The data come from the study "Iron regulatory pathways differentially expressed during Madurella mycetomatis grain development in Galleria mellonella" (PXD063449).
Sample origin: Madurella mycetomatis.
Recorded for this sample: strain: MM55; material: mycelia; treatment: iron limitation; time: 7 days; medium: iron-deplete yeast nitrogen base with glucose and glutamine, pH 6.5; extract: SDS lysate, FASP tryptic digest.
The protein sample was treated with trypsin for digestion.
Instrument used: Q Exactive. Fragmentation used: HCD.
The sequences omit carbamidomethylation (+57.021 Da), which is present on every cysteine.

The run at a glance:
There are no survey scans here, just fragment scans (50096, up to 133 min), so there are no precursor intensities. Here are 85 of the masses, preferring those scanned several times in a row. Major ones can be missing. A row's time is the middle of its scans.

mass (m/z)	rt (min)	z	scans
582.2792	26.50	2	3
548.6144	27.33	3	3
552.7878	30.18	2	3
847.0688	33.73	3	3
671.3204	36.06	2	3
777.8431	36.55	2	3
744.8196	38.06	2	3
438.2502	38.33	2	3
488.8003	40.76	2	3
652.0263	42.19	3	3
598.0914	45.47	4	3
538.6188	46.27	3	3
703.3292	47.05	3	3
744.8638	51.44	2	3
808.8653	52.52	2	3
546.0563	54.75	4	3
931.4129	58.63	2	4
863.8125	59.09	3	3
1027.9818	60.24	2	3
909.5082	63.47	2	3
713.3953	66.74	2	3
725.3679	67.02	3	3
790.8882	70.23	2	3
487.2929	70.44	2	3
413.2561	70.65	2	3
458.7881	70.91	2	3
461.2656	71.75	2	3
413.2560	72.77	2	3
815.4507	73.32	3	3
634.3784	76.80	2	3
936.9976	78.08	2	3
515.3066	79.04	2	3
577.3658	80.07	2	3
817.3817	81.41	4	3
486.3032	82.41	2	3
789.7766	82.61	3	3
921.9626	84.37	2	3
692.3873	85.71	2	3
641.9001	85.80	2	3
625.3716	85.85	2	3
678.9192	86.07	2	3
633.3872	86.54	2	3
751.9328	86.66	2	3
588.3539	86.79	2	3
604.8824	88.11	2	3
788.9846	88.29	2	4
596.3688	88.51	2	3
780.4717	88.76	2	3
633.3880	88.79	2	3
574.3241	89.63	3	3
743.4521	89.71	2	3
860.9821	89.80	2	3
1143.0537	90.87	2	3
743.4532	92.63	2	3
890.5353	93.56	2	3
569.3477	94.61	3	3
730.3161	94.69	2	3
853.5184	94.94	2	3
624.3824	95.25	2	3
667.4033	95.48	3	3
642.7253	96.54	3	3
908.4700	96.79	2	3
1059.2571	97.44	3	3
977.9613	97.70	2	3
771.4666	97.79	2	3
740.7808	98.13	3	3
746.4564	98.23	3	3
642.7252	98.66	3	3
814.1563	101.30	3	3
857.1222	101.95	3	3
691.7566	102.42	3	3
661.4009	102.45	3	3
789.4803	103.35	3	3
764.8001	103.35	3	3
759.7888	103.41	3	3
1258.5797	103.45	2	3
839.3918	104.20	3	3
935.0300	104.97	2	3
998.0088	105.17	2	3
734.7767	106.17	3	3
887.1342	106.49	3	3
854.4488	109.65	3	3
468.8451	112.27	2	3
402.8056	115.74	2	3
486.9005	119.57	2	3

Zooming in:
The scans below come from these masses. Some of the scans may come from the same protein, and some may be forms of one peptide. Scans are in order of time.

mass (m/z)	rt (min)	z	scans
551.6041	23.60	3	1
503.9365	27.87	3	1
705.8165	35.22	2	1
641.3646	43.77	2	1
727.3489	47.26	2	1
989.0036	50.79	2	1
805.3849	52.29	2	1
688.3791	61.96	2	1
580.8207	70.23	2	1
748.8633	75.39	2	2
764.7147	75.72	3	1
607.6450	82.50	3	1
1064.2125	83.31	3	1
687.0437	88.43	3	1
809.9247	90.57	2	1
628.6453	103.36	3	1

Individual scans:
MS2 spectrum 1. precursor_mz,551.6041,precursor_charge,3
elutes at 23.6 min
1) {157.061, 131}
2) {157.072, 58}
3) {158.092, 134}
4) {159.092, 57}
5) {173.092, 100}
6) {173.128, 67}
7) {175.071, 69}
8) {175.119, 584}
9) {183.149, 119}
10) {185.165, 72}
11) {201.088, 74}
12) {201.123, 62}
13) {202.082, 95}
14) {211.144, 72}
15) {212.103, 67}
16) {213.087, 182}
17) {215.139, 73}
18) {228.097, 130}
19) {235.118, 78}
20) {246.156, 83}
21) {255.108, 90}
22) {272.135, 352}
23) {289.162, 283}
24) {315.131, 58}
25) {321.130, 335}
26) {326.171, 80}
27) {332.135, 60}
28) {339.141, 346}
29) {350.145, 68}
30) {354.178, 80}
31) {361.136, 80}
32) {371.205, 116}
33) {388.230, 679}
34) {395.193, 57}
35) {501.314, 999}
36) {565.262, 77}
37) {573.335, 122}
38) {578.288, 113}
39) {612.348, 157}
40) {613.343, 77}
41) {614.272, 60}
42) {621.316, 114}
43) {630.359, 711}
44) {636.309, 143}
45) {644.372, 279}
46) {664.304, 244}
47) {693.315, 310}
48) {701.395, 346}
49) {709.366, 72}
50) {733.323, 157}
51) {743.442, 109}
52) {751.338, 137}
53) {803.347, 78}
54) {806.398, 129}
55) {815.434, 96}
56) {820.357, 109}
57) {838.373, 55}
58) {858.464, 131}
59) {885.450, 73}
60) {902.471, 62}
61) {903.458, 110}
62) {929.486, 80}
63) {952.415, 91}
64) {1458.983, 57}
Proposed peptide: SSGADTYRANINDLR
Reliability: 40%
Other candidates: none
Source protein: HECT-type E3 ubiquitin transferase (MMYC01_207526, A0A175VXP2), if the peptide is right
Labelled peaks:
1) {157.061, 131} <b2-H2O>
2) {157.072, 58} <unknown>
3) {158.092, 134} <y1-NH3>
4) {159.092, 57} <unknown>
5) {173.092, 100} <unknown>
6) {173.128, 67} <unknown>
7) {175.071, 69} <b2>
8) {175.119, 584} <y1>
9) {183.149, 119} <unknown>
10) {185.165, 72} <unknown>
11) {201.088, 74} <unknown>
12) {201.123, 62} <unknown>
13) {202.082, 95} <unknown>
14) {211.144, 72} <unknown>
15) {212.103, 67} <unknown>
16) {213.087, 182} <unknown>
17) {215.139, 73} <unknown>
18) {228.097, 130} <unknown>
19) {235.118, 78} <unknown>
20) {246.156, 83} <unknown>
21) {255.108, 90} <unknown>
22) {272.135, 352} <unknown>
23) {289.162, 283} <unknown>
24) {315.131, 58} <unknown>
25) {321.130, 335} <unknown>
26) {326.171, 80} <unknown>
27) {332.135, 60} <unknown>
28) {339.141, 346} <unknown>
29) {350.145, 68} <unknown>
30) {354.178, 80} <unknown>
31) {361.136, 80} <unknown>
32) {371.205, 116} <unknown>
33) {388.230, 679} <unknown>
34) {395.193, 57} <unknown>
35) {501.314, 999} <unknown>
36) {565.262, 77} <unknown>
37) {573.335, 122} <unknown>
38) {578.288, 113} <unknown>
39) {612.348, 157} <y5-H2O>
40) {613.343, 77} <unknown>
41) {614.272, 60} <unknown>
42) {621.316, 114} <unknown>
43) {630.359, 711} <y5>
44) {636.309, 143} <unknown>
45) {644.372, 279} <unknown>
46) {664.304, 244} <unknown>
47) {693.315, 310} <unknown>
48) {701.395, 346} <unknown>
49) {709.366, 72} <unknown>
50) {733.323, 157} <unknown>
51) {743.442, 109} <unknown>
52) {751.338, 137} <unknown>
53) {803.347, 78} <unknown>
54) {806.398, 129} <unknown>
55) {815.434, 96} <y7>
56) {820.357, 109} <b8-H2O>
57) {838.373, 55} <b8>
58) {858.464, 131} <unknown>
59) {885.450, 73} <unknown>
60) {902.471, 62} <unknown>
61) {903.458, 110} <unknown>
62) {929.486, 80} <unknown>
63) {952.415, 91} <unknown>
64) {1458.983, 57} <unknown>

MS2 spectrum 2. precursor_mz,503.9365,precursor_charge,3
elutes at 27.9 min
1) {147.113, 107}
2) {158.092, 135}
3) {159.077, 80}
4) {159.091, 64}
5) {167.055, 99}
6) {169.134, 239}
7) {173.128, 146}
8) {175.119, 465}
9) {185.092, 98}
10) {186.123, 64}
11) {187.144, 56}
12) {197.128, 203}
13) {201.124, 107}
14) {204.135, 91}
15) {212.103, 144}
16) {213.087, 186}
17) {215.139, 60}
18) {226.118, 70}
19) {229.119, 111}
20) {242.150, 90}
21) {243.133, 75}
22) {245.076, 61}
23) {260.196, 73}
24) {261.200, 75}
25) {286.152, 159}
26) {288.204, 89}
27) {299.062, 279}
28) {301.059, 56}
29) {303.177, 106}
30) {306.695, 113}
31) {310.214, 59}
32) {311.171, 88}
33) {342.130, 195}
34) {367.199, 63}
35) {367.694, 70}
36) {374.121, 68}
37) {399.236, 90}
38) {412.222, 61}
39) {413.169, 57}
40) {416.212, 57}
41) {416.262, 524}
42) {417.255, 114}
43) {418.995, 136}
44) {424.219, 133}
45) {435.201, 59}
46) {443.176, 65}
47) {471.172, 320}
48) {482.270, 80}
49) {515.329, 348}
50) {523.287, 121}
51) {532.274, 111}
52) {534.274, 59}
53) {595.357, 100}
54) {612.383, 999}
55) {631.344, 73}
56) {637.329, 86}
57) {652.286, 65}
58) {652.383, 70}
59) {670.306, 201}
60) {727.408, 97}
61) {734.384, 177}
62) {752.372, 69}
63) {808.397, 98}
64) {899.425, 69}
Proposed peptide: KAPDEEIDPVIQR
Reliability: 99%
Other candidates: none
Source protein: Nuclear cap-binding protein subunit 1 (MMYC01_205355, A0A175W1F6)
Labelled peaks:
1) {147.113, 107} <unknown>
2) {158.092, 135} <y1-NH3>
3) {159.077, 80} <unknown>
4) {159.091, 64} <unknown>
5) {167.055, 99} <unknown>
6) {169.134, 239} <unknown>
7) {173.128, 146} <unknown>
8) {175.119, 465} <y1>
9) {185.092, 98} <unknown>
10) {186.123, 64} <unknown>
11) {187.144, 56} <unknown>
12) {197.128, 203} <unknown>
13) {201.124, 107} <unknown>
14) {204.135, 91} <unknown>
15) {212.103, 144} <unknown>
16) {213.087, 186} <unknown>
17) {215.139, 60} <unknown>
18) {226.118, 70} <unknown>
19) {229.119, 111} <unknown>
20) {242.150, 90} <unknown>
21) {243.133, 75} <unknown>
22) {245.076, 61} <unknown>
23) {260.196, 73} <unknown>
24) {261.200, 75} <unknown>
25) {286.152, 159} <y2-NH3>
26) {288.204, 89} <unknown>
27) {299.062, 279} <unknown>
28) {301.059, 56} <unknown>
29) {303.177, 106} <y2>
30) {306.695, 113} <y5++>
31) {310.214, 59} <internal PVI>
32) {311.171, 88} <unknown>
33) {342.130, 195} <internal PDE>
34) {367.199, 63} <unknown>
35) {367.694, 70} <unknown>
36) {374.121, 68} <internal DEE>
37) {399.236, 90} <y3-NH3>
38) {412.222, 61} <b4>
39) {413.169, 57} <internal APDE>
40) {416.212, 57} <unknown>
41) {416.262, 524} <y3>
42) {417.255, 114} <unknown>
43) {418.995, 136} <unknown>
44) {424.219, 133} <unknown>
45) {435.201, 59} <unknown>
46) {443.176, 65} <unknown>
47) {471.172, 320} <internal PDEE>
48) {482.270, 80} <unknown>
49) {515.329, 348} <y4>
50) {523.287, 121} <unknown>
51) {532.274, 111} <unknown>
52) {534.274, 59} <unknown>
53) {595.357, 100} <y5-NH3>
54) {612.383, 999} <y5>
55) {631.344, 73} <unknown>
56) {637.329, 86} <unknown>
57) {652.286, 65} <unknown>
58) {652.383, 70} <unknown>
59) {670.306, 201} <b6>
60) {727.408, 97} <y6>
61) {734.384, 177} <unknown>
62) {752.372, 69} <unknown>
63) {808.397, 98} <unknown>
64) {899.425, 69} <unknown>

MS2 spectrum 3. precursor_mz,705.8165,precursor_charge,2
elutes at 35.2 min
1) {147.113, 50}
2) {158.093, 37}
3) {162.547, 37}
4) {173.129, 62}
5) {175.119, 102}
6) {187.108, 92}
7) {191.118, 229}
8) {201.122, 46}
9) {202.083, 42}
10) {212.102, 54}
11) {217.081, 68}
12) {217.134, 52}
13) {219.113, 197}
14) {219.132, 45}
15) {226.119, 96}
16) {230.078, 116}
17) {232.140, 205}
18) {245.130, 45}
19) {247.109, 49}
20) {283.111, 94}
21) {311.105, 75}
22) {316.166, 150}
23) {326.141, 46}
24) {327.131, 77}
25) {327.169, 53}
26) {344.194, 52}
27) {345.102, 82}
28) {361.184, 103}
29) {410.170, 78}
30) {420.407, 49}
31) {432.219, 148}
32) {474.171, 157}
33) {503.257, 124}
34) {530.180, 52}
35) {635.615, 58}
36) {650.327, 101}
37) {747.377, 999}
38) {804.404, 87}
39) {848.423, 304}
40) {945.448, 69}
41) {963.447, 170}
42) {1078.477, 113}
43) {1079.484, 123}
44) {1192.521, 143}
Proposed peptide: FANDDTPFAAEGR
Reliability: 99%
Other candidates: none
Source protein: Nuclear cap-binding protein subunit 1 (MMYC01_205355, A0A175W1F6)
Labelled peaks:
1) {147.113, 50} <unknown>
2) {158.093, 37} <y1-NH3>
3) {162.547, 37} <unknown>
4) {173.129, 62} <unknown>
5) {175.119, 102} <y1>
6) {187.108, 92} <unknown>
7) {191.118, 229} <a2>
8) {201.122, 46} <unknown>
9) {202.083, 42} <internal ND-CO>
10) {212.102, 54} <unknown>
11) {217.081, 68} <internal DT>
12) {217.134, 52} <internal PF-CO>
13) {219.113, 197} <b2>
14) {219.132, 45} <unknown>
15) {226.119, 96} <unknown>
16) {230.078, 116} <internal ND>
17) {232.140, 205} <y2>
18) {245.130, 45} <internal PF>
19) {247.109, 49} <unknown>
20) {283.111, 94} <unknown>
21) {311.105, 75} <unknown>
22) {316.166, 150} <internal PFA>
23) {326.141, 46} <unknown>
24) {327.131, 77} <unknown>
25) {327.169, 53} <unknown>
26) {344.194, 52} <unknown>
27) {345.102, 82} <internal NDD>
28) {361.184, 103} <y3>
29) {410.170, 78} <unknown>
30) {420.407, 49} <unknown>
31) {432.219, 148} <y4>
32) {474.171, 157} <unknown>
33) {503.257, 124} <y5>
34) {530.180, 52} <unknown>
35) {635.615, 58} <unknown>
36) {650.327, 101} <y6>
37) {747.377, 999} <y7>
38) {804.404, 87} <unknown>
39) {848.423, 304} <y8>
40) {945.448, 69} <y9-H2O>
41) {963.447, 170} <y9>
42) {1078.477, 113} <y10>
43) {1079.484, 123} <y10 13C>
44) {1192.521, 143} <y11>

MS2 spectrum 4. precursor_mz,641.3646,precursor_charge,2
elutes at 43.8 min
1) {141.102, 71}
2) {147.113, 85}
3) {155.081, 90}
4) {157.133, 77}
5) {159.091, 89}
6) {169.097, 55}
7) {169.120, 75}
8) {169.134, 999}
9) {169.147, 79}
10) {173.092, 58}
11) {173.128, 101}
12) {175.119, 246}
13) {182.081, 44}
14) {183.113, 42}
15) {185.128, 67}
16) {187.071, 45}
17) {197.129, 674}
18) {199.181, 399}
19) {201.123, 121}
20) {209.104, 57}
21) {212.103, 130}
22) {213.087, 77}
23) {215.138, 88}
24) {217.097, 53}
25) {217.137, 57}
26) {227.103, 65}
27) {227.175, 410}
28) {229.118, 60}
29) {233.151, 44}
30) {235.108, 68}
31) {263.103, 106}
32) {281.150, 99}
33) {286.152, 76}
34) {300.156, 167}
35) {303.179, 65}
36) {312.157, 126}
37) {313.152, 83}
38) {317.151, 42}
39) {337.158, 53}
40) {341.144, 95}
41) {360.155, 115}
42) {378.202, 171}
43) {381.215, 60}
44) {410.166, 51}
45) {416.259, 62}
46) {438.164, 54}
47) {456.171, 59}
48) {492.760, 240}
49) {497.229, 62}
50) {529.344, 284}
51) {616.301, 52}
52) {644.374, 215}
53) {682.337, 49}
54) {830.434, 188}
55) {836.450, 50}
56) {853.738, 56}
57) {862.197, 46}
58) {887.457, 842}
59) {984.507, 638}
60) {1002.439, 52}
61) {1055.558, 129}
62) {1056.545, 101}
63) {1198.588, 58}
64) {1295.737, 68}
Proposed peptide: LLAPGGEDLIQR
Reliability: 99%
Other candidates: none
Source protein: Sterigmatocystin biosynthesis P450 monooxygenase stcS (MMYC01_206571, A0A175VWC9)
Labelled peaks:
1) {141.102, 71} <internal AP-CO>
2) {147.113, 85} <unknown>
3) {155.081, 90} <internal PG>
4) {157.133, 77} <internal LA-CO>
5) {159.091, 89} <unknown>
6) {169.097, 55} <internal AP>
7) {169.120, 75} <unknown>
8) {169.134, 999} <unknown>
9) {169.147, 79} <unknown>
10) {173.092, 58} <unknown>
11) {173.128, 101} <unknown>
12) {175.119, 246} <y1>
13) {182.081, 44} <unknown>
14) {183.113, 42} <unknown>
15) {185.128, 67} <internal LA>
16) {187.071, 45} <internal GE>
17) {197.129, 674} <unknown>
18) {199.181, 399} <a2>
19) {201.123, 121} <internal DL-CO>
20) {209.104, 57} <unknown>
21) {212.103, 130} <internal PGG>
22) {213.087, 77} <unknown>
23) {215.138, 88} <unknown>
24) {217.097, 53} <unknown>
25) {217.137, 57} <unknown>
26) {227.103, 65} <unknown>
27) {227.175, 410} <b2>
28) {229.118, 60} <internal DL>
29) {233.151, 44} <unknown>
30) {235.108, 68} <unknown>
31) {263.103, 106} <unknown>
32) {281.150, 99} <unknown>
33) {286.152, 76} <y2-NH3>
34) {300.156, 167} <unknown>
35) {303.179, 65} <y2>
36) {312.157, 126} <unknown>
37) {313.152, 83} <unknown>
38) {317.151, 42} <unknown>
39) {337.158, 53} <unknown>
40) {341.144, 95} <internal PGGE>
41) {360.155, 115} <unknown>
42) {378.202, 171} <y6-H2O++>
43) {381.215, 60} <unknown>
44) {410.166, 51} <unknown>
45) {416.259, 62} <y3>
46) {438.164, 54} <unknown>
47) {456.171, 59} <internal PGGED>
48) {492.760, 240} <y9++>
49) {497.229, 62} <unknown>
50) {529.344, 284} <y4>
51) {616.301, 52} <unknown>
52) {644.374, 215} <y5>
53) {682.337, 49} <unknown>
54) {830.434, 188} <y7>
55) {836.450, 50} <unknown>
56) {853.738, 56} <unknown>
57) {862.197, 46} <unknown>
58) {887.457, 842} <y8>
59) {984.507, 638} <y9>
60) {1002.439, 52} <unknown>
61) {1055.558, 129} <y10>
62) {1056.545, 101} <unknown>
63) {1198.588, 58} <unknown>
64) {1295.737, 68} <unknown>

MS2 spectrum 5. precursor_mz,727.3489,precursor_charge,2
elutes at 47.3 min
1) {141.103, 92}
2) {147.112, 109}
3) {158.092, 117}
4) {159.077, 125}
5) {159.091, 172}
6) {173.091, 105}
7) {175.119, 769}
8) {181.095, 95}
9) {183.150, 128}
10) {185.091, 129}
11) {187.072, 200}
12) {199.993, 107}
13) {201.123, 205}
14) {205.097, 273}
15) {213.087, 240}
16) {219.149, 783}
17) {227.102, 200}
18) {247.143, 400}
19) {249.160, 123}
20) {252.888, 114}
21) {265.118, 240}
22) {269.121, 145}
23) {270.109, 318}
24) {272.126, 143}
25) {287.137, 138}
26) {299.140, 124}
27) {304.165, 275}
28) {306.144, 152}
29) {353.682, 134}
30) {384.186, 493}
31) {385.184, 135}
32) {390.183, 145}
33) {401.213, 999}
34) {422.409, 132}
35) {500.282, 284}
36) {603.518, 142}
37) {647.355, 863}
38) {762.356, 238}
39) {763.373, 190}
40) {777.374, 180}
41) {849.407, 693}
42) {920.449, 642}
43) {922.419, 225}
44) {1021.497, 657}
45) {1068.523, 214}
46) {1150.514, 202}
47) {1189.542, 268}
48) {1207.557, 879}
Proposed peptide: VFGETASDFVPER
Reliability: 99%
Other candidates: none
Source protein: Sterigmatocystin biosynthesis P450 monooxygenase stcS (MMYC01_206571, A0A175VWC9)
Labelled peaks:
1) {141.103, 92} <unknown>
2) {147.112, 109} <unknown>
3) {158.092, 117} <y1-NH3>
4) {159.077, 125} <internal AS>
5) {159.091, 172} <unknown>
6) {173.091, 105} <internal TA>
7) {175.119, 769} <y1>
8) {181.095, 95} <unknown>
9) {183.150, 128} <unknown>
10) {185.091, 129} <unknown>
11) {187.072, 200} <internal GE>
12) {199.993, 107} <unknown>
13) {201.123, 205} <unknown>
14) {205.097, 273} <internal FG>
15) {213.087, 240} <unknown>
16) {219.149, 783} <a2>
17) {227.102, 200} <internal PE>
18) {247.143, 400} <b2>
19) {249.160, 123} <unknown>
20) {252.888, 114} <unknown>
21) {265.118, 240} <unknown>
22) {269.121, 145} <unknown>
23) {270.109, 318} <unknown>
24) {272.126, 143} <unknown>
25) {287.137, 138} <y2-NH3>
26) {299.140, 124} <unknown>
27) {304.165, 275} <b3>
28) {306.144, 152} <unknown>
29) {353.682, 134} <unknown>
30) {384.186, 493} <y3-NH3>
31) {385.184, 135} <unknown>
32) {390.183, 145} <unknown>
33) {401.213, 999} <y3>
34) {422.409, 132} <unknown>
35) {500.282, 284} <y4>
36) {603.518, 142} <unknown>
37) {647.355, 863} <y5>
38) {762.356, 238} <unknown>
39) {763.373, 190} <unknown>
40) {777.374, 180} <unknown>
41) {849.407, 693} <y7>
42) {920.449, 642} <y8>
43) {922.419, 225} <unknown>
44) {1021.497, 657} <y9>
45) {1068.523, 214} <unknown>
46) {1150.514, 202} <unknown>
47) {1189.542, 268} <y11-H2O>
48) {1207.557, 879} <y11>

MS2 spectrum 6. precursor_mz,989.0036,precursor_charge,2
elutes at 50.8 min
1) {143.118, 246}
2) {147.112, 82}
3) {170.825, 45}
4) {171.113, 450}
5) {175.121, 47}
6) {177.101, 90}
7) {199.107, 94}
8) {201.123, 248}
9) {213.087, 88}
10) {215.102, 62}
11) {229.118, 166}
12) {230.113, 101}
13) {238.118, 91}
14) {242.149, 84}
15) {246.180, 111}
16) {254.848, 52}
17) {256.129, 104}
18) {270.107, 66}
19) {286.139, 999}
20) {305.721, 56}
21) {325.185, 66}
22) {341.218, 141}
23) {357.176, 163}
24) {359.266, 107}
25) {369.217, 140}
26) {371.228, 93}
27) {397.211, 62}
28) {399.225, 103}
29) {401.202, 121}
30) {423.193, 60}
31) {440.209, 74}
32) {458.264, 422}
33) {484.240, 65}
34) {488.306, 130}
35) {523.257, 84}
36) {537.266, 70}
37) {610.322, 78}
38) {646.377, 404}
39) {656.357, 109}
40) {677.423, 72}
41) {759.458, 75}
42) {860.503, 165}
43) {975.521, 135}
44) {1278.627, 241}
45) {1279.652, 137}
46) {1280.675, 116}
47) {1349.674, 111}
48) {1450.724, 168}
Proposed peptide: AVDLQTASSEDTIGTEIVK
Reliability: 99%
Other candidates: none
Source protein: Nuclear cap-binding protein subunit 1 (MMYC01_205355, A0A175W1F6)
Labelled peaks:
1) {143.118, 246} <a2>
2) {147.112, 82} <y1>
3) {170.825, 45} <unknown>
4) {171.113, 450} <b2>
5) {175.121, 47} <unknown>
6) {177.101, 90} <unknown>
7) {199.107, 94} <unknown>
8) {201.123, 248} <internal DL-CO>
9) {213.087, 88} <unknown>
10) {215.102, 62} <internal VD>
11) {229.118, 166} <internal DL>
12) {230.113, 101} <internal QT>
13) {238.118, 91} <unknown>
14) {242.149, 84} <internal LQ>
15) {246.180, 111} <y2>
16) {254.848, 52} <unknown>
17) {256.129, 104} <unknown>
18) {270.107, 66} <unknown>
19) {286.139, 999} <b3>
20) {305.721, 56} <unknown>
21) {325.185, 66} <unknown>
22) {341.218, 141} <unknown>
23) {357.176, 163} <internal DLQ>
24) {359.266, 107} <y3>
25) {369.217, 140} <unknown>
26) {371.228, 93} <a4>
27) {397.211, 62} <unknown>
28) {399.225, 103} <b4>
29) {401.202, 121} <internal IGTE>
30) {423.193, 60} <unknown>
31) {440.209, 74} <unknown>
32) {458.264, 422} <unknown>
33) {484.240, 65} <unknown>
34) {488.306, 130} <y4>
35) {523.257, 84} <unknown>
36) {537.266, 70} <unknown>
37) {610.322, 78} <b6-H2O>
38) {646.377, 404} <y6>
39) {656.357, 109} <unknown>
40) {677.423, 72} <unknown>
41) {759.458, 75} <y7>
42) {860.503, 165} <y8>
43) {975.521, 135} <y9>
44) {1278.627, 241} <y12>
45) {1279.652, 137} <unknown>
46) {1280.675, 116} <unknown>
47) {1349.674, 111} <y13>
48) {1450.724, 168} <y14>

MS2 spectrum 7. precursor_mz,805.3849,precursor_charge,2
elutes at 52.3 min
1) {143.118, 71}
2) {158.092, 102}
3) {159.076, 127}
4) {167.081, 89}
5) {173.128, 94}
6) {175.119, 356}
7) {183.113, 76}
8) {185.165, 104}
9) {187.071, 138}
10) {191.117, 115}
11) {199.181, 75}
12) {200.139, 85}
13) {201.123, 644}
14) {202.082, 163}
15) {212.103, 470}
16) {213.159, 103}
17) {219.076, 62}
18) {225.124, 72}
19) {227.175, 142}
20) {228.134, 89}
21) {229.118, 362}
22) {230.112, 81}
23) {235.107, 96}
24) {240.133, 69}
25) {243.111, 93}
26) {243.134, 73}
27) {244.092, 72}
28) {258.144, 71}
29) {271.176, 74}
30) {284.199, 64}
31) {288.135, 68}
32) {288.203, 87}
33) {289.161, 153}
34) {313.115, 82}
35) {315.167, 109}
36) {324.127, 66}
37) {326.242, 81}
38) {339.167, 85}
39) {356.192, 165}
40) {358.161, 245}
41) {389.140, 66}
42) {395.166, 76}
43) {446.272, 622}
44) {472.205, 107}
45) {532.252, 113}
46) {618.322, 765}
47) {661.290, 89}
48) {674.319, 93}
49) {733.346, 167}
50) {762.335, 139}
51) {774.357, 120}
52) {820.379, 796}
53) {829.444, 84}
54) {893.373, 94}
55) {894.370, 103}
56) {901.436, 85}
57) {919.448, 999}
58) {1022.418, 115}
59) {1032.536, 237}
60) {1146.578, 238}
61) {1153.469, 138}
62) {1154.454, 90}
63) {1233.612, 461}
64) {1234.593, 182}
Proposed peptide: ASAFSNIVSDGDSALR
Reliability: 90%
Other candidates: none
Source protein: HECT-type E3 ubiquitin transferase (MMYC01_207526, A0A175VXP2)
Labelled peaks:
1) {143.118, 71} <unknown>
2) {158.092, 102} <y1-NH3>
3) {159.076, 127} <b2>
4) {167.081, 89} <unknown>
5) {173.128, 94} <unknown>
6) {175.119, 356} <y1>
7) {183.113, 76} <unknown>
8) {185.165, 104} <internal IV-CO>
9) {187.071, 138} <unknown>
10) {191.117, 115} <unknown>
11) {199.181, 75} <unknown>
12) {200.139, 85} <internal NI-CO>
13) {201.123, 644} <unknown>
14) {202.082, 163} <internal SN>
15) {212.103, 470} <b3-H2O>
16) {213.159, 103} <internal IV>
17) {219.076, 62} <unknown>
18) {225.124, 72} <unknown>
19) {227.175, 142} <unknown>
20) {228.134, 89} <internal NI>
21) {229.118, 362} <unknown>
22) {230.112, 81} <b3>
23) {235.107, 96} <internal FS>
24) {240.133, 69} <unknown>
25) {243.111, 93} <unknown>
26) {243.134, 73} <unknown>
27) {244.092, 72} <unknown>
28) {258.144, 71} <unknown>
29) {271.176, 74} <y2-NH3>
30) {284.199, 64} <unknown>
31) {288.135, 68} <unknown>
32) {288.203, 87} <y2>
33) {289.161, 153} <unknown>
34) {313.115, 82} <unknown>
35) {315.167, 109} <internal SNI>
36) {324.127, 66} <unknown>
37) {326.242, 81} <unknown>
38) {339.167, 85} <unknown>
39) {356.192, 165} <unknown>
40) {358.161, 245} <unknown>
41) {389.140, 66} <unknown>
42) {395.166, 76} <unknown>
43) {446.272, 622} <y4>
44) {472.205, 107} <unknown>
45) {532.252, 113} <unknown>
46) {618.322, 765} <y6>
47) {661.290, 89} <unknown>
48) {674.319, 93} <b7-NH3>
49) {733.346, 167} <y7>
50) {762.335, 139} <unknown>
51) {774.357, 120} <unknown>
52) {820.379, 796} <y8>
53) {829.444, 84} <unknown>
54) {893.373, 94} <unknown>
55) {894.370, 103} <unknown>
56) {901.436, 85} <y9-H2O>
57) {919.448, 999} <y9>
58) {1022.418, 115} <unknown>
59) {1032.536, 237} <y10>
60) {1146.578, 238} <y11>
61) {1153.469, 138} <unknown>
62) {1154.454, 90} <unknown>
63) {1233.612, 461} <y12>
64) {1234.593, 182} <unknown>

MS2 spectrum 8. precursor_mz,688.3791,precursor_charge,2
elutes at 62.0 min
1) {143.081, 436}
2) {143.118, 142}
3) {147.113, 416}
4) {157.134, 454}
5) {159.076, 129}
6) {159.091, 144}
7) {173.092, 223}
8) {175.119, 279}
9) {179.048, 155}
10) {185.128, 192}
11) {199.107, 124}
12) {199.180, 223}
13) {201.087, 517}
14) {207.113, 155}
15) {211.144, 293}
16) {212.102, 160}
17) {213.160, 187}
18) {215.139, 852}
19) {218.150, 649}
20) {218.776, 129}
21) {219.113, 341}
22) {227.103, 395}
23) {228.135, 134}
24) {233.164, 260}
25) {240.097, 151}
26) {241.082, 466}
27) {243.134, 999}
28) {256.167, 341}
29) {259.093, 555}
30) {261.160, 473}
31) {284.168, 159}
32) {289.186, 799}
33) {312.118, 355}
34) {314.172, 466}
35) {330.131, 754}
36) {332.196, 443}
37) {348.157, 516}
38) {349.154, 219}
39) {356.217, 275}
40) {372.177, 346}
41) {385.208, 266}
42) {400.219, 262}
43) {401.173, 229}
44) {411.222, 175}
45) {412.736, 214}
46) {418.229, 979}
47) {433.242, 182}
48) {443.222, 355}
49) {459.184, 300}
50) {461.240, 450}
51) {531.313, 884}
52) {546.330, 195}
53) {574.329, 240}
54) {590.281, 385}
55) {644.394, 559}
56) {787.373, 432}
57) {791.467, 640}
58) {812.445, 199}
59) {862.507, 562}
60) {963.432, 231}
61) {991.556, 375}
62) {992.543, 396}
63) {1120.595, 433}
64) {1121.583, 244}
Proposed peptide: AAIEEAFLIEAAK
Reliability: 99%
Other candidates: none
Source protein: Nuclear cap-binding protein subunit 1 (MMYC01_205355, A0A175W1F6)
Labelled peaks:
1) {143.081, 436} <b2>
2) {143.118, 142} <unknown>
3) {147.113, 416} <y1>
4) {157.134, 454} <unknown>
5) {159.076, 129} <unknown>
6) {159.091, 144} <unknown>
7) {173.092, 223} <unknown>
8) {175.119, 279} <unknown>
9) {179.048, 155} <unknown>
10) {185.128, 192} <unknown>
11) {199.107, 124} <unknown>
12) {199.180, 223} <unknown>
13) {201.087, 517} <unknown>
14) {207.113, 155} <unknown>
15) {211.144, 293} <unknown>
16) {212.102, 160} <unknown>
17) {213.160, 187} <unknown>
18) {215.139, 852} <unknown>
19) {218.150, 649} <y2>
20) {218.776, 129} <unknown>
21) {219.113, 341} <unknown>
22) {227.103, 395} <unknown>
23) {228.135, 134} <unknown>
24) {233.164, 260} <unknown>
25) {240.097, 151} <unknown>
26) {241.082, 466} <unknown>
27) {243.134, 999} <unknown>
28) {256.167, 341} <b3>
29) {259.093, 555} <unknown>
30) {261.160, 473} <unknown>
31) {284.168, 159} <unknown>
32) {289.186, 799} <y3>
33) {312.118, 355} <internal EEA-H2O>
34) {314.172, 466} <internal AIE>
35) {330.131, 754} <internal EEA>
36) {332.196, 443} <internal AFL>
37) {348.157, 516} <internal EAF>
38) {349.154, 219} <unknown>
39) {356.217, 275} <internal LIE>
40) {372.177, 346} <internal IEE>
41) {385.208, 266} <b4>
42) {400.219, 262} <y4-H2O>
43) {401.173, 229} <unknown>
44) {411.222, 175} <unknown>
45) {412.736, 214} <unknown>
46) {418.229, 979} <y4>
47) {433.242, 182} <unknown>
48) {443.222, 355} <unknown>
49) {459.184, 300} <unknown>
50) {461.240, 450} <internal EAFL>
51) {531.313, 884} <y5>
52) {546.330, 195} <unknown>
53) {574.329, 240} <unknown>
54) {590.281, 385} <unknown>
55) {644.394, 559} <y6>
56) {787.373, 432} <unknown>
57) {791.467, 640} <y7>
58) {812.445, 199} <unknown>
59) {862.507, 562} <y8>
60) {963.432, 231} <unknown>
61) {991.556, 375} <y9>
62) {992.543, 396} <unknown>
63) {1120.595, 433} <y10>
64) {1121.583, 244} <unknown>

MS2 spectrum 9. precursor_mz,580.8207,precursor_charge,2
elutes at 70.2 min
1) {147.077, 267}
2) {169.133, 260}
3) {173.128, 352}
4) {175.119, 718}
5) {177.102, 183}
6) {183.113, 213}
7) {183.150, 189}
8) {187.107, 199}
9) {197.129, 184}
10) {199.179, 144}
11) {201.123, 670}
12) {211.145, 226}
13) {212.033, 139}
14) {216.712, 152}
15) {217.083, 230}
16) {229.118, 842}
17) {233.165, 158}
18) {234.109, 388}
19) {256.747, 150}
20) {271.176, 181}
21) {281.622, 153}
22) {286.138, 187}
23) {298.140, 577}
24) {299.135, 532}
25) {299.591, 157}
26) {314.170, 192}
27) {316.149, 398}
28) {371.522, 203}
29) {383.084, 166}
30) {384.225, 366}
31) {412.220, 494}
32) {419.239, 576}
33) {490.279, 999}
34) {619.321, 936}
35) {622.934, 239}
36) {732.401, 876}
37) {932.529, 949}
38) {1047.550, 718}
Proposed peptide: IDSLLEAMIR
Reliability: 99%
Other candidates: none
Source protein: Sterigmatocystin biosynthesis P450 monooxygenase stcS (MMYC01_206571, A0A175VWC9)
Labelled peaks:
1) {147.077, 267} <unknown>
2) {169.133, 260} <unknown>
3) {173.128, 352} <unknown>
4) {175.119, 718} <y1>
5) {177.102, 183} <unknown>
6) {183.113, 213} <unknown>
7) {183.150, 189} <unknown>
8) {187.107, 199} <unknown>
9) {197.129, 184} <unknown>
10) {199.179, 144} <unknown>
11) {201.123, 670} <a2>
12) {211.145, 226} <unknown>
13) {212.033, 139} <unknown>
14) {216.712, 152} <unknown>
15) {217.083, 230} <unknown>
16) {229.118, 842} <b2>
17) {233.165, 158} <unknown>
18) {234.109, 388} <unknown>
19) {256.747, 150} <unknown>
20) {271.176, 181} <y2-NH3>
21) {281.622, 153} <unknown>
22) {286.138, 187} <unknown>
23) {298.140, 577} <b3-H2O>
24) {299.135, 532} <unknown>
25) {299.591, 157} <unknown>
26) {314.170, 192} <internal LEA>
27) {316.149, 398} <b3>
28) {371.522, 203} <unknown>
29) {383.084, 166} <unknown>
30) {384.225, 366} <unknown>
31) {412.220, 494} <unknown>
32) {419.239, 576} <y3>
33) {490.279, 999} <y4>
34) {619.321, 936} <y5>
35) {622.934, 239} <unknown>
36) {732.401, 876} <y6>
37) {932.529, 949} <y8>
38) {1047.550, 718} <y9>

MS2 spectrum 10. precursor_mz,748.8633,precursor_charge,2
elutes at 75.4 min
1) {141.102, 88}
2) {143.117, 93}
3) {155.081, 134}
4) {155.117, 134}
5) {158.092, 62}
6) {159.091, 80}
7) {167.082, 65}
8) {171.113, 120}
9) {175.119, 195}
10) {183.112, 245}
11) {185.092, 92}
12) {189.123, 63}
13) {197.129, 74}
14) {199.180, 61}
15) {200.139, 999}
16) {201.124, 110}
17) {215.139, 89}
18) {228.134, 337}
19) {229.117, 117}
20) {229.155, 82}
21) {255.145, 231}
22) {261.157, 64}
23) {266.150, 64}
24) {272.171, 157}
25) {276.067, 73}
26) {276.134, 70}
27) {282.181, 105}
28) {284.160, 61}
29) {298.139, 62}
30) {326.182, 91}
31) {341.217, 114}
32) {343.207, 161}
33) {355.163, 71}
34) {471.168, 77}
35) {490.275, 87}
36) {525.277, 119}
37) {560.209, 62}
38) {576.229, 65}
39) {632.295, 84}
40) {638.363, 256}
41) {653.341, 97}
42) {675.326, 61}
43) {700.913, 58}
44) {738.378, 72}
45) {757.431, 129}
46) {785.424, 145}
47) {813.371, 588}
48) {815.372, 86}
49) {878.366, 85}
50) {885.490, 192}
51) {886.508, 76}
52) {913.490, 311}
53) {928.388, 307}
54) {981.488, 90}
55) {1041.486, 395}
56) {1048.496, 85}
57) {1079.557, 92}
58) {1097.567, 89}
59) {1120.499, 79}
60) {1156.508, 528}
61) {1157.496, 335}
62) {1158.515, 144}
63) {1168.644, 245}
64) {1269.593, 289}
Proposed peptide: NLIDLDCYFAPR
Reliability: 99%
Other candidates: none
Source protein: Nuclear cap-binding protein subunit 1 (MMYC01_205355, A0A175W1F6)
Labelled peaks:
1) {141.102, 88} <unknown>
2) {143.117, 93} <unknown>
3) {155.081, 134} <unknown>
4) {155.117, 134} <unknown>
5) {158.092, 62} <y1-NH3>
6) {159.091, 80} <unknown>
7) {167.082, 65} <unknown>
8) {171.113, 120} <unknown>
9) {175.119, 195} <y1>
10) {183.112, 245} <unknown>
11) {185.092, 92} <unknown>
12) {189.123, 63} <unknown>
13) {197.129, 74} <unknown>
14) {199.180, 61} <unknown>
15) {200.139, 999} <a2>
16) {201.124, 110} <internal ID-CO>
17) {215.139, 89} <unknown>
18) {228.134, 337} <b2>
19) {229.117, 117} <internal ID>
20) {229.155, 82} <unknown>
21) {255.145, 231} <y2-NH3>
22) {261.157, 64} <unknown>
23) {266.150, 64} <unknown>
24) {272.171, 157} <y2>
25) {276.067, 73} <internal DC>
26) {276.134, 70} <unknown>
27) {282.181, 105} <unknown>
28) {284.160, 61} <unknown>
29) {298.139, 62} <unknown>
30) {326.182, 91} <y3-NH3>
31) {341.217, 114} <b3>
32) {343.207, 161} <y3>
33) {355.163, 71} <unknown>
34) {471.168, 77} <internal CYF>
35) {490.275, 87} <y4>
36) {525.277, 119} <unknown>
37) {560.209, 62} <unknown>
38) {576.229, 65} <unknown>
39) {632.295, 84} <unknown>
40) {638.363, 256} <unknown>
41) {653.341, 97} <y5>
42) {675.326, 61} <unknown>
43) {700.913, 58} <unknown>
44) {738.378, 72} <unknown>
45) {757.431, 129} <unknown>
46) {785.424, 145} <unknown>
47) {813.371, 588} <y6>
48) {815.372, 86} <unknown>
49) {878.366, 85} <unknown>
50) {885.490, 192} <unknown>
51) {886.508, 76} <unknown>
52) {913.490, 311} <unknown>
53) {928.388, 307} <y7>
54) {981.488, 90} <unknown>
55) {1041.486, 395} <y8>
56) {1048.496, 85} <unknown>
57) {1079.557, 92} <unknown>
58) {1097.567, 89} <unknown>
59) {1120.499, 79} <unknown>
60) {1156.508, 528} <y9>
61) {1157.496, 335} <unknown>
62) {1158.515, 144} <unknown>
63) {1168.644, 245} <unknown>
64) {1269.593, 289} <y10>

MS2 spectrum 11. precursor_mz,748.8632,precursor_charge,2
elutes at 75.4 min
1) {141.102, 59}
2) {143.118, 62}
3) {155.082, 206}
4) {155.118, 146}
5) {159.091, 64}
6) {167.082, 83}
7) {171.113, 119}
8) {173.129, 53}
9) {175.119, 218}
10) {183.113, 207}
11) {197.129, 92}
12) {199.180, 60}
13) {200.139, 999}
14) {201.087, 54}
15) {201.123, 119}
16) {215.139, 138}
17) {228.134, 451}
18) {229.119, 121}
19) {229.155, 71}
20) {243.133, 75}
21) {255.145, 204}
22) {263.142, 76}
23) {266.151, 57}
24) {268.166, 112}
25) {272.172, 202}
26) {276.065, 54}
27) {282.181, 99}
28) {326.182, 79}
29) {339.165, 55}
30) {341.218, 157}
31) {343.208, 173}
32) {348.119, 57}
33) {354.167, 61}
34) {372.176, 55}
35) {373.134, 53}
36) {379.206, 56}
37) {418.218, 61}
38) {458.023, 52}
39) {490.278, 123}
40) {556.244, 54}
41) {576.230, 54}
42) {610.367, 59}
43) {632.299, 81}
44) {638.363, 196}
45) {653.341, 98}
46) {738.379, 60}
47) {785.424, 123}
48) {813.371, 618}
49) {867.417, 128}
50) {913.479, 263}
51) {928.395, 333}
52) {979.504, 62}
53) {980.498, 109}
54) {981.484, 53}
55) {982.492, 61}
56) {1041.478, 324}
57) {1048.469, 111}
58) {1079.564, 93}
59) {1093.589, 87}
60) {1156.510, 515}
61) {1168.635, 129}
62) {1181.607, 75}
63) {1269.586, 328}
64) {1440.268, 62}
The same precursor as scan 10 and at about the same time. Recurring here: scan 10's y3, y4, y5, y6, y7, y8, y9 and y10.
Proposed peptide: NLIDLDCYFAPR
Reliability: 99%
Other candidates: none
Source protein: Nuclear cap-binding protein subunit 1 (MMYC01_205355, A0A175W1F6)
Labelled peaks:
1) {141.102, 59} <unknown>
2) {143.118, 62} <unknown>
3) {155.082, 206} <unknown>
4) {155.118, 146} <unknown>
5) {159.091, 64} <unknown>
6) {167.082, 83} <unknown>
7) {171.113, 119} <unknown>
8) {173.129, 53} <unknown>
9) {175.119, 218} <y1>
10) {183.113, 207} <unknown>
11) {197.129, 92} <unknown>
12) {199.180, 60} <unknown>
13) {200.139, 999} <a2>
14) {201.087, 54} <unknown>
15) {201.123, 119} <internal ID-CO>
16) {215.139, 138} <unknown>
17) {228.134, 451} <b2>
18) {229.119, 121} <internal ID>
19) {229.155, 71} <unknown>
20) {243.133, 75} <unknown>
21) {255.145, 204} <y2-NH3>
22) {263.142, 76} <unknown>
23) {266.151, 57} <unknown>
24) {268.166, 112} <unknown>
25) {272.172, 202} <y2>
26) {276.065, 54} <internal DC>
27) {282.181, 99} <unknown>
28) {326.182, 79} <y3-NH3>
29) {339.165, 55} <unknown>
30) {341.218, 157} <b3>
31) {343.208, 173} <y3>
32) {348.119, 57} <unknown>
33) {354.167, 61} <unknown>
34) {372.176, 55} <unknown>
35) {373.134, 53} <unknown>
36) {379.206, 56} <unknown>
37) {418.218, 61} <unknown>
38) {458.023, 52} <unknown>
39) {490.278, 123} <y4>
40) {556.244, 54} <unknown>
41) {576.230, 54} <unknown>
42) {610.367, 59} <unknown>
43) {632.299, 81} <unknown>
44) {638.363, 196} <unknown>
45) {653.341, 98} <y5>
46) {738.379, 60} <unknown>
47) {785.424, 123} <unknown>
48) {813.371, 618} <y6>
49) {867.417, 128} <unknown>
50) {913.479, 263} <unknown>
51) {928.395, 333} <y7>
52) {979.504, 62} <unknown>
53) {980.498, 109} <unknown>
54) {981.484, 53} <unknown>
55) {982.492, 61} <unknown>
56) {1041.478, 324} <y8>
57) {1048.469, 111} <unknown>
58) {1079.564, 93} <unknown>
59) {1093.589, 87} <unknown>
60) {1156.510, 515} <y9>
61) {1168.635, 129} <unknown>
62) {1181.607, 75} <unknown>
63) {1269.586, 328} <y10>
64) {1440.268, 62} <unknown>

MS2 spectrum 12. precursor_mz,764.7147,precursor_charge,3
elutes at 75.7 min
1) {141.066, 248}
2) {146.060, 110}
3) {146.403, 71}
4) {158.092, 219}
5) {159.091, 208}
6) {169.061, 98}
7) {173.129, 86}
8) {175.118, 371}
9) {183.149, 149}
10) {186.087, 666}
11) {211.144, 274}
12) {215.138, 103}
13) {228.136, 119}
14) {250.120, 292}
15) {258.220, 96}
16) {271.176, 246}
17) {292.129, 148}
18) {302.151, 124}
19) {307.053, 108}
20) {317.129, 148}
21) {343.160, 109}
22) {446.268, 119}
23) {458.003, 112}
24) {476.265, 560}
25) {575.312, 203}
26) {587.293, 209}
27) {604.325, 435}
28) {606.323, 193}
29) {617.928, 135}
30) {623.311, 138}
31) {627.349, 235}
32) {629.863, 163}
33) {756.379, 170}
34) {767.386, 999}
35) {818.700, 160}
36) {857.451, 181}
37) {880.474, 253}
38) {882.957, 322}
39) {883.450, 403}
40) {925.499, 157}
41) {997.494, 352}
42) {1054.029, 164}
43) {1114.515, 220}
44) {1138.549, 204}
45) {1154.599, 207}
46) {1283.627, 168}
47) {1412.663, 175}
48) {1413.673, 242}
Proposed peptide: ANINDLRELDEELYQGMLR
Reliability: 99%
Other candidates: none
Source protein: HECT-type E3 ubiquitin transferase (MMYC01_207526, A0A175VXP2)
Labelled peaks:
1) {141.066, 248} <unknown>
2) {146.060, 110} <unknown>
3) {146.403, 71} <unknown>
4) {158.092, 219} <a2>
5) {159.091, 208} <unknown>
6) {169.061, 98} <b2-NH3>
7) {173.129, 86} <unknown>
8) {175.118, 371} <y1>
9) {183.149, 149} <unknown>
10) {186.087, 666} <b2>
11) {211.144, 274} <unknown>
12) {215.138, 103} <unknown>
13) {228.136, 119} <internal NI>
14) {250.120, 292} <unknown>
15) {258.220, 96} <unknown>
16) {271.176, 246} <a3>
17) {292.129, 148} <internal YQ>
18) {302.151, 124} <internal GML>
19) {307.053, 108} <unknown>
20) {317.129, 148} <internal QGM>
21) {343.160, 109} <internal IND>
22) {446.268, 119} <unknown>
23) {458.003, 112} <unknown>
24) {476.265, 560} <y4>
25) {575.312, 203} <unknown>
26) {587.293, 209} <y5-NH3>
27) {604.325, 435} <y5>
28) {606.323, 193} <unknown>
29) {617.928, 135} <unknown>
30) {623.311, 138} <b6-H2O>
31) {627.349, 235} <unknown>
32) {629.863, 163} <unknown>
33) {756.379, 170} <unknown>
34) {767.386, 999} <y6>
35) {818.700, 160} <unknown>
36) {857.451, 181} <unknown>
37) {880.474, 253} <y7>
38) {882.957, 322} <y14++>
39) {883.450, 403} <unknown>
40) {925.499, 157} <unknown>
41) {997.494, 352} <y16++>
42) {1054.029, 164} <y17++>
43) {1114.515, 220} <unknown>
44) {1138.549, 204} <y9>
45) {1154.599, 207} <b10>
46) {1283.627, 168} <b11>
47) {1412.663, 175} <b12>
48) {1413.673, 242} <b12 13C>

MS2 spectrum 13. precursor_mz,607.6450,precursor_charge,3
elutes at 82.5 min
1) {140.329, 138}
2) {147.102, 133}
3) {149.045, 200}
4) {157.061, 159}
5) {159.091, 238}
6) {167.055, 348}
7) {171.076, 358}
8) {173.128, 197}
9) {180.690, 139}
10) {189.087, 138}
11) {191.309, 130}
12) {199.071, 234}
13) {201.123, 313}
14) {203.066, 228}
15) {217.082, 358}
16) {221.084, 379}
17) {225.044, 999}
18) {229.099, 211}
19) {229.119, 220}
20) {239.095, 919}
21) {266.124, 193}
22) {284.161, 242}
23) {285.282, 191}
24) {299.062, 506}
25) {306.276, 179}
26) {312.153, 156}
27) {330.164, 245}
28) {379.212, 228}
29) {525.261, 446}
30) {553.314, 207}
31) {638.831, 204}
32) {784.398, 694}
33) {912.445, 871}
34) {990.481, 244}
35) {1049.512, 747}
Proposed peptide: ESITDLLHQYEFLGR
Reliability: 90%
Other candidates: none
Source protein: HECT-type E3 ubiquitin transferase (MMYC01_207526, A0A175VXP2)
Labelled peaks:
1) {140.329, 138} <unknown>
2) {147.102, 133} <unknown>
3) {149.045, 200} <unknown>
4) {157.061, 159} <unknown>
5) {159.091, 238} <unknown>
6) {167.055, 348} <unknown>
7) {171.076, 358} <unknown>
8) {173.128, 197} <unknown>
9) {180.690, 139} <unknown>
10) {189.087, 138} <a2>
11) {191.309, 130} <unknown>
12) {199.071, 234} <b2-H2O>
13) {201.123, 313} <unknown>
14) {203.066, 228} <unknown>
15) {217.082, 358} <b2>
16) {221.084, 379} <unknown>
17) {225.044, 999} <unknown>
18) {229.099, 211} <unknown>
19) {229.119, 220} <unknown>
20) {239.095, 919} <unknown>
21) {266.124, 193} <unknown>
22) {284.161, 242} <unknown>
23) {285.282, 191} <unknown>
24) {299.062, 506} <unknown>
25) {306.276, 179} <unknown>
26) {312.153, 156} <b3-H2O>
27) {330.164, 245} <b3>
28) {379.212, 228} <unknown>
29) {525.261, 446} <y8++>
30) {553.314, 207} <unknown>
31) {638.831, 204} <unknown>
32) {784.398, 694} <y6>
33) {912.445, 871} <y7>
34) {990.481, 244} <unknown>
35) {1049.512, 747} <y8>

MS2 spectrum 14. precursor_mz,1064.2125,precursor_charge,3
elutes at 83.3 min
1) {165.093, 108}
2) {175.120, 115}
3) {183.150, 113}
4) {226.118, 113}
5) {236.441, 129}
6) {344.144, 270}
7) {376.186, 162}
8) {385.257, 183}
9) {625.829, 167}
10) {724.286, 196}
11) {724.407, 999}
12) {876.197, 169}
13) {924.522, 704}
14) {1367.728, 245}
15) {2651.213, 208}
Proposed peptide: LKDYPDVSDLSLDFTITDQVSLPNQPIR picked at isotope +1
Reliability: 60%
Other candidates: none
Source protein: HECT-type E3 ubiquitin transferase (MMYC01_207526, A0A175VXP2), if the peptide is right
Labelled peaks:
1) {165.093, 108} <unknown>
2) {175.120, 115} <y1>
3) {183.150, 113} <unknown>
4) {226.118, 113} <internal QP>
5) {236.441, 129} <unknown>
6) {344.144, 270} <unknown>
7) {376.186, 162} <internal LDF>
8) {385.257, 183} <y3>
9) {625.829, 167} <unknown>
10) {724.286, 196} <unknown>
11) {724.407, 999} <y6>
12) {876.197, 169} <unknown>
13) {924.522, 704} <y8>
14) {1367.728, 245} <y12>
15) {2651.213, 208} <unknown>

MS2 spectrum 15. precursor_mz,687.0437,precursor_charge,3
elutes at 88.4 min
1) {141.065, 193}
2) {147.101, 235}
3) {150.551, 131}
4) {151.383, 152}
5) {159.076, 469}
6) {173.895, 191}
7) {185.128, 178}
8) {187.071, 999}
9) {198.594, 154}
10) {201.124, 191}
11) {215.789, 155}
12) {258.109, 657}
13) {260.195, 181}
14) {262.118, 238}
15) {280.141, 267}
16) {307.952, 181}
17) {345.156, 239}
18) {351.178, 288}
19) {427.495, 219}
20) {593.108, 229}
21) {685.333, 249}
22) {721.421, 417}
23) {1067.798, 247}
Proposed peptide: GEALAAAHIYELVFNTVIK
Reliability: 60%
Other candidates: none
Source protein: Nuclear cap-binding protein subunit 1 (MMYC01_205355, A0A175W1F6), if the peptide is right
Labelled peaks:
1) {141.065, 193} <unknown>
2) {147.101, 235} <unknown>
3) {150.551, 131} <unknown>
4) {151.383, 152} <unknown>
5) {159.076, 469} <a2>
6) {173.895, 191} <unknown>
7) {185.128, 178} <internal AL>
8) {187.071, 999} <b2>
9) {198.594, 154} <unknown>
10) {201.124, 191} <internal TV>
11) {215.789, 155} <unknown>
12) {258.109, 657} <b3>
13) {260.195, 181} <y2>
14) {262.118, 238} <internal FN>
15) {280.141, 267} <internal AAH>
16) {307.952, 181} <unknown>
17) {345.156, 239} <unknown>
18) {351.178, 288} <internal AAAH>
19) {427.495, 219} <unknown>
20) {593.108, 229} <unknown>
21) {685.333, 249} <unknown>
22) {721.421, 417} <y6>
23) {1067.798, 247} <unknown>

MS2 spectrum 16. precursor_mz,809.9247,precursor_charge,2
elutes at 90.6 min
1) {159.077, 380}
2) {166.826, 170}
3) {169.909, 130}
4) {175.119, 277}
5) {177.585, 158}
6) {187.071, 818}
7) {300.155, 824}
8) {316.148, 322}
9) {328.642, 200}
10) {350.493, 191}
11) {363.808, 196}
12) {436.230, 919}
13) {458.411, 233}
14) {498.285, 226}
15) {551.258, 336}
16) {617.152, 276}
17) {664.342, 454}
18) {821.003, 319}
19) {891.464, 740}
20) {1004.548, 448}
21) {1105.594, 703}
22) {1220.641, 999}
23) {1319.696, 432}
Proposed peptide: DALVDTINILDFNR
Reliability: 99%
Other candidates: none
Source protein: Nuclear cap-binding protein subunit 1 (MMYC01_205355, A0A175W1F6)
Labelled peaks:
1) {159.077, 380} <a2>
2) {166.826, 170} <unknown>
3) {169.909, 130} <unknown>
4) {175.119, 277} <y1>
5) {177.585, 158} <unknown>
6) {187.071, 818} <b2>
7) {300.155, 824} <b3>
8) {316.148, 322} <internal VDT>
9) {328.642, 200} <unknown>
10) {350.493, 191} <unknown>
11) {363.808, 196} <unknown>
12) {436.230, 919} <y3>
13) {458.411, 233} <unknown>
14) {498.285, 226} <unknown>
15) {551.258, 336} <y4>
16) {617.152, 276} <unknown>
17) {664.342, 454} <y5>
18) {821.003, 319} <unknown>
19) {891.464, 740} <y7>
20) {1004.548, 448} <y8>
21) {1105.594, 703} <y9>
22) {1220.641, 999} <unknown>
23) {1319.696, 432} <y11>

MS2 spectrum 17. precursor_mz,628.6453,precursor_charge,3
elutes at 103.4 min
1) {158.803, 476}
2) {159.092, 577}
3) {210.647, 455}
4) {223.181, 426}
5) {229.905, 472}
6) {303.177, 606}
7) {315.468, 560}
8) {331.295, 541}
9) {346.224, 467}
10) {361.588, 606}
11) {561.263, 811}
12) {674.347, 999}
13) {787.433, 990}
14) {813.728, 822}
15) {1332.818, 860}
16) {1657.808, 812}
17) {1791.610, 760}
Proposed peptide: FDMEGFLSAVILEEQR
Reliability: 90%
Other candidates: none
Source protein: HECT-type E3 ubiquitin transferase (MMYC01_207526, A0A175VXP2)
Labelled peaks:
1) {158.803, 476} <unknown>
2) {159.092, 577} <unknown>
3) {210.647, 455} <unknown>
4) {223.181, 426} <unknown>
5) {229.905, 472} <unknown>
6) {303.177, 606} <y2>
7) {315.468, 560} <unknown>
8) {331.295, 541} <unknown>
9) {346.224, 467} <unknown>
10) {361.588, 606} <unknown>
11) {561.263, 811} <y4>
12) {674.347, 999} <y5>
13) {787.433, 990} <y6>
14) {813.728, 822} <unknown>
15) {1332.818, 860} <unknown>
16) {1657.808, 812} <unknown>
17) {1791.610, 760} <unknown>

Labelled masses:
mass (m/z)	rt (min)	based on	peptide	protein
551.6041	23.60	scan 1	SSGADTYRANINDLR (only a guess)	HECT-type E3 ubiquitin transferase (A0A175VXP2), if the peptide is right
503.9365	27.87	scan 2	KAPDEEIDPVIQR	Nuclear cap-binding protein subunit 1 (A0A175W1F6)
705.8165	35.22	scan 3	FANDDTPFAAEGR	Nuclear cap-binding protein subunit 1 (A0A175W1F6)
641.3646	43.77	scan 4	LLAPGGEDLIQR	Sterigmatocystin biosynthesis P450 monooxygenase stcS (A0A175VWC9)
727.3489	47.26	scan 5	VFGETASDFVPER	Sterigmatocystin biosynthesis P450 monooxygenase stcS (A0A175VWC9)
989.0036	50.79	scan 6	AVDLQTASSEDTIGTEIVK	Nuclear cap-binding protein subunit 1 (A0A175W1F6)
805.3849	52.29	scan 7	ASAFSNIVSDGDSALR	HECT-type E3 ubiquitin transferase (A0A175VXP2)
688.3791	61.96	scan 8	AAIEEAFLIEAAK	Nuclear cap-binding protein subunit 1 (A0A175W1F6)
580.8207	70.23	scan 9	IDSLLEAMIR	Sterigmatocystin biosynthesis P450 monooxygenase stcS (A0A175VWC9)
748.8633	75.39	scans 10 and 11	NLIDLDCYFAPR	Nuclear cap-binding protein subunit 1 (A0A175W1F6)
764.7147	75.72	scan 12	ANINDLRELDEELYQGMLR	HECT-type E3 ubiquitin transferase (A0A175VXP2)
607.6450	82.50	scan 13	ESITDLLHQYEFLGR	HECT-type E3 ubiquitin transferase (A0A175VXP2)
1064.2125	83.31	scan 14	LKDYPDVSDLSLDFTITDQVSLPNQPIR picked at isotope +1 (uncertain)	HECT-type E3 ubiquitin transferase (A0A175VXP2), if the peptide is right
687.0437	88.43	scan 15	GEALAAAHIYELVFNTVIK (uncertain)	Nuclear cap-binding protein subunit 1 (A0A175W1F6), if the peptide is right
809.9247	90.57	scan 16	DALVDTINILDFNR	Nuclear cap-binding protein subunit 1 (A0A175W1F6)
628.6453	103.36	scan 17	FDMEGFLSAVILEEQR	HECT-type E3 ubiquitin transferase (A0A175VXP2)

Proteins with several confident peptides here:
- Scans 2, 3, 6, 8, 10, 11 and 16: 6 peptides of Nuclear cap-binding protein subunit 1 (MMYC01_205355, A0A175W1F6). These scans cover residues 170-188, 340-353, 359-370, 537-549, 558-570 and 785-797 of its 847 residues. Scan 15 may belong here too.
- Scans 4, 5 and 9: 3 peptides of Sterigmatocystin biosynthesis P450 monooxygenase stcS (MMYC01_206571, A0A175VWC9). These scans cover residues 254-263, 356-367 and 427-439 of its 555 residues.
- Scans 7, 12, 13 and 17: 4 peptides of HECT-type E3 ubiquitin transferase (MMYC01_207526, A0A175VXP2). These scans cover residues 448-463, 639-654, 881-895 and 929-947 of its 1167 residues. Scans 1 and 14 may belong here too.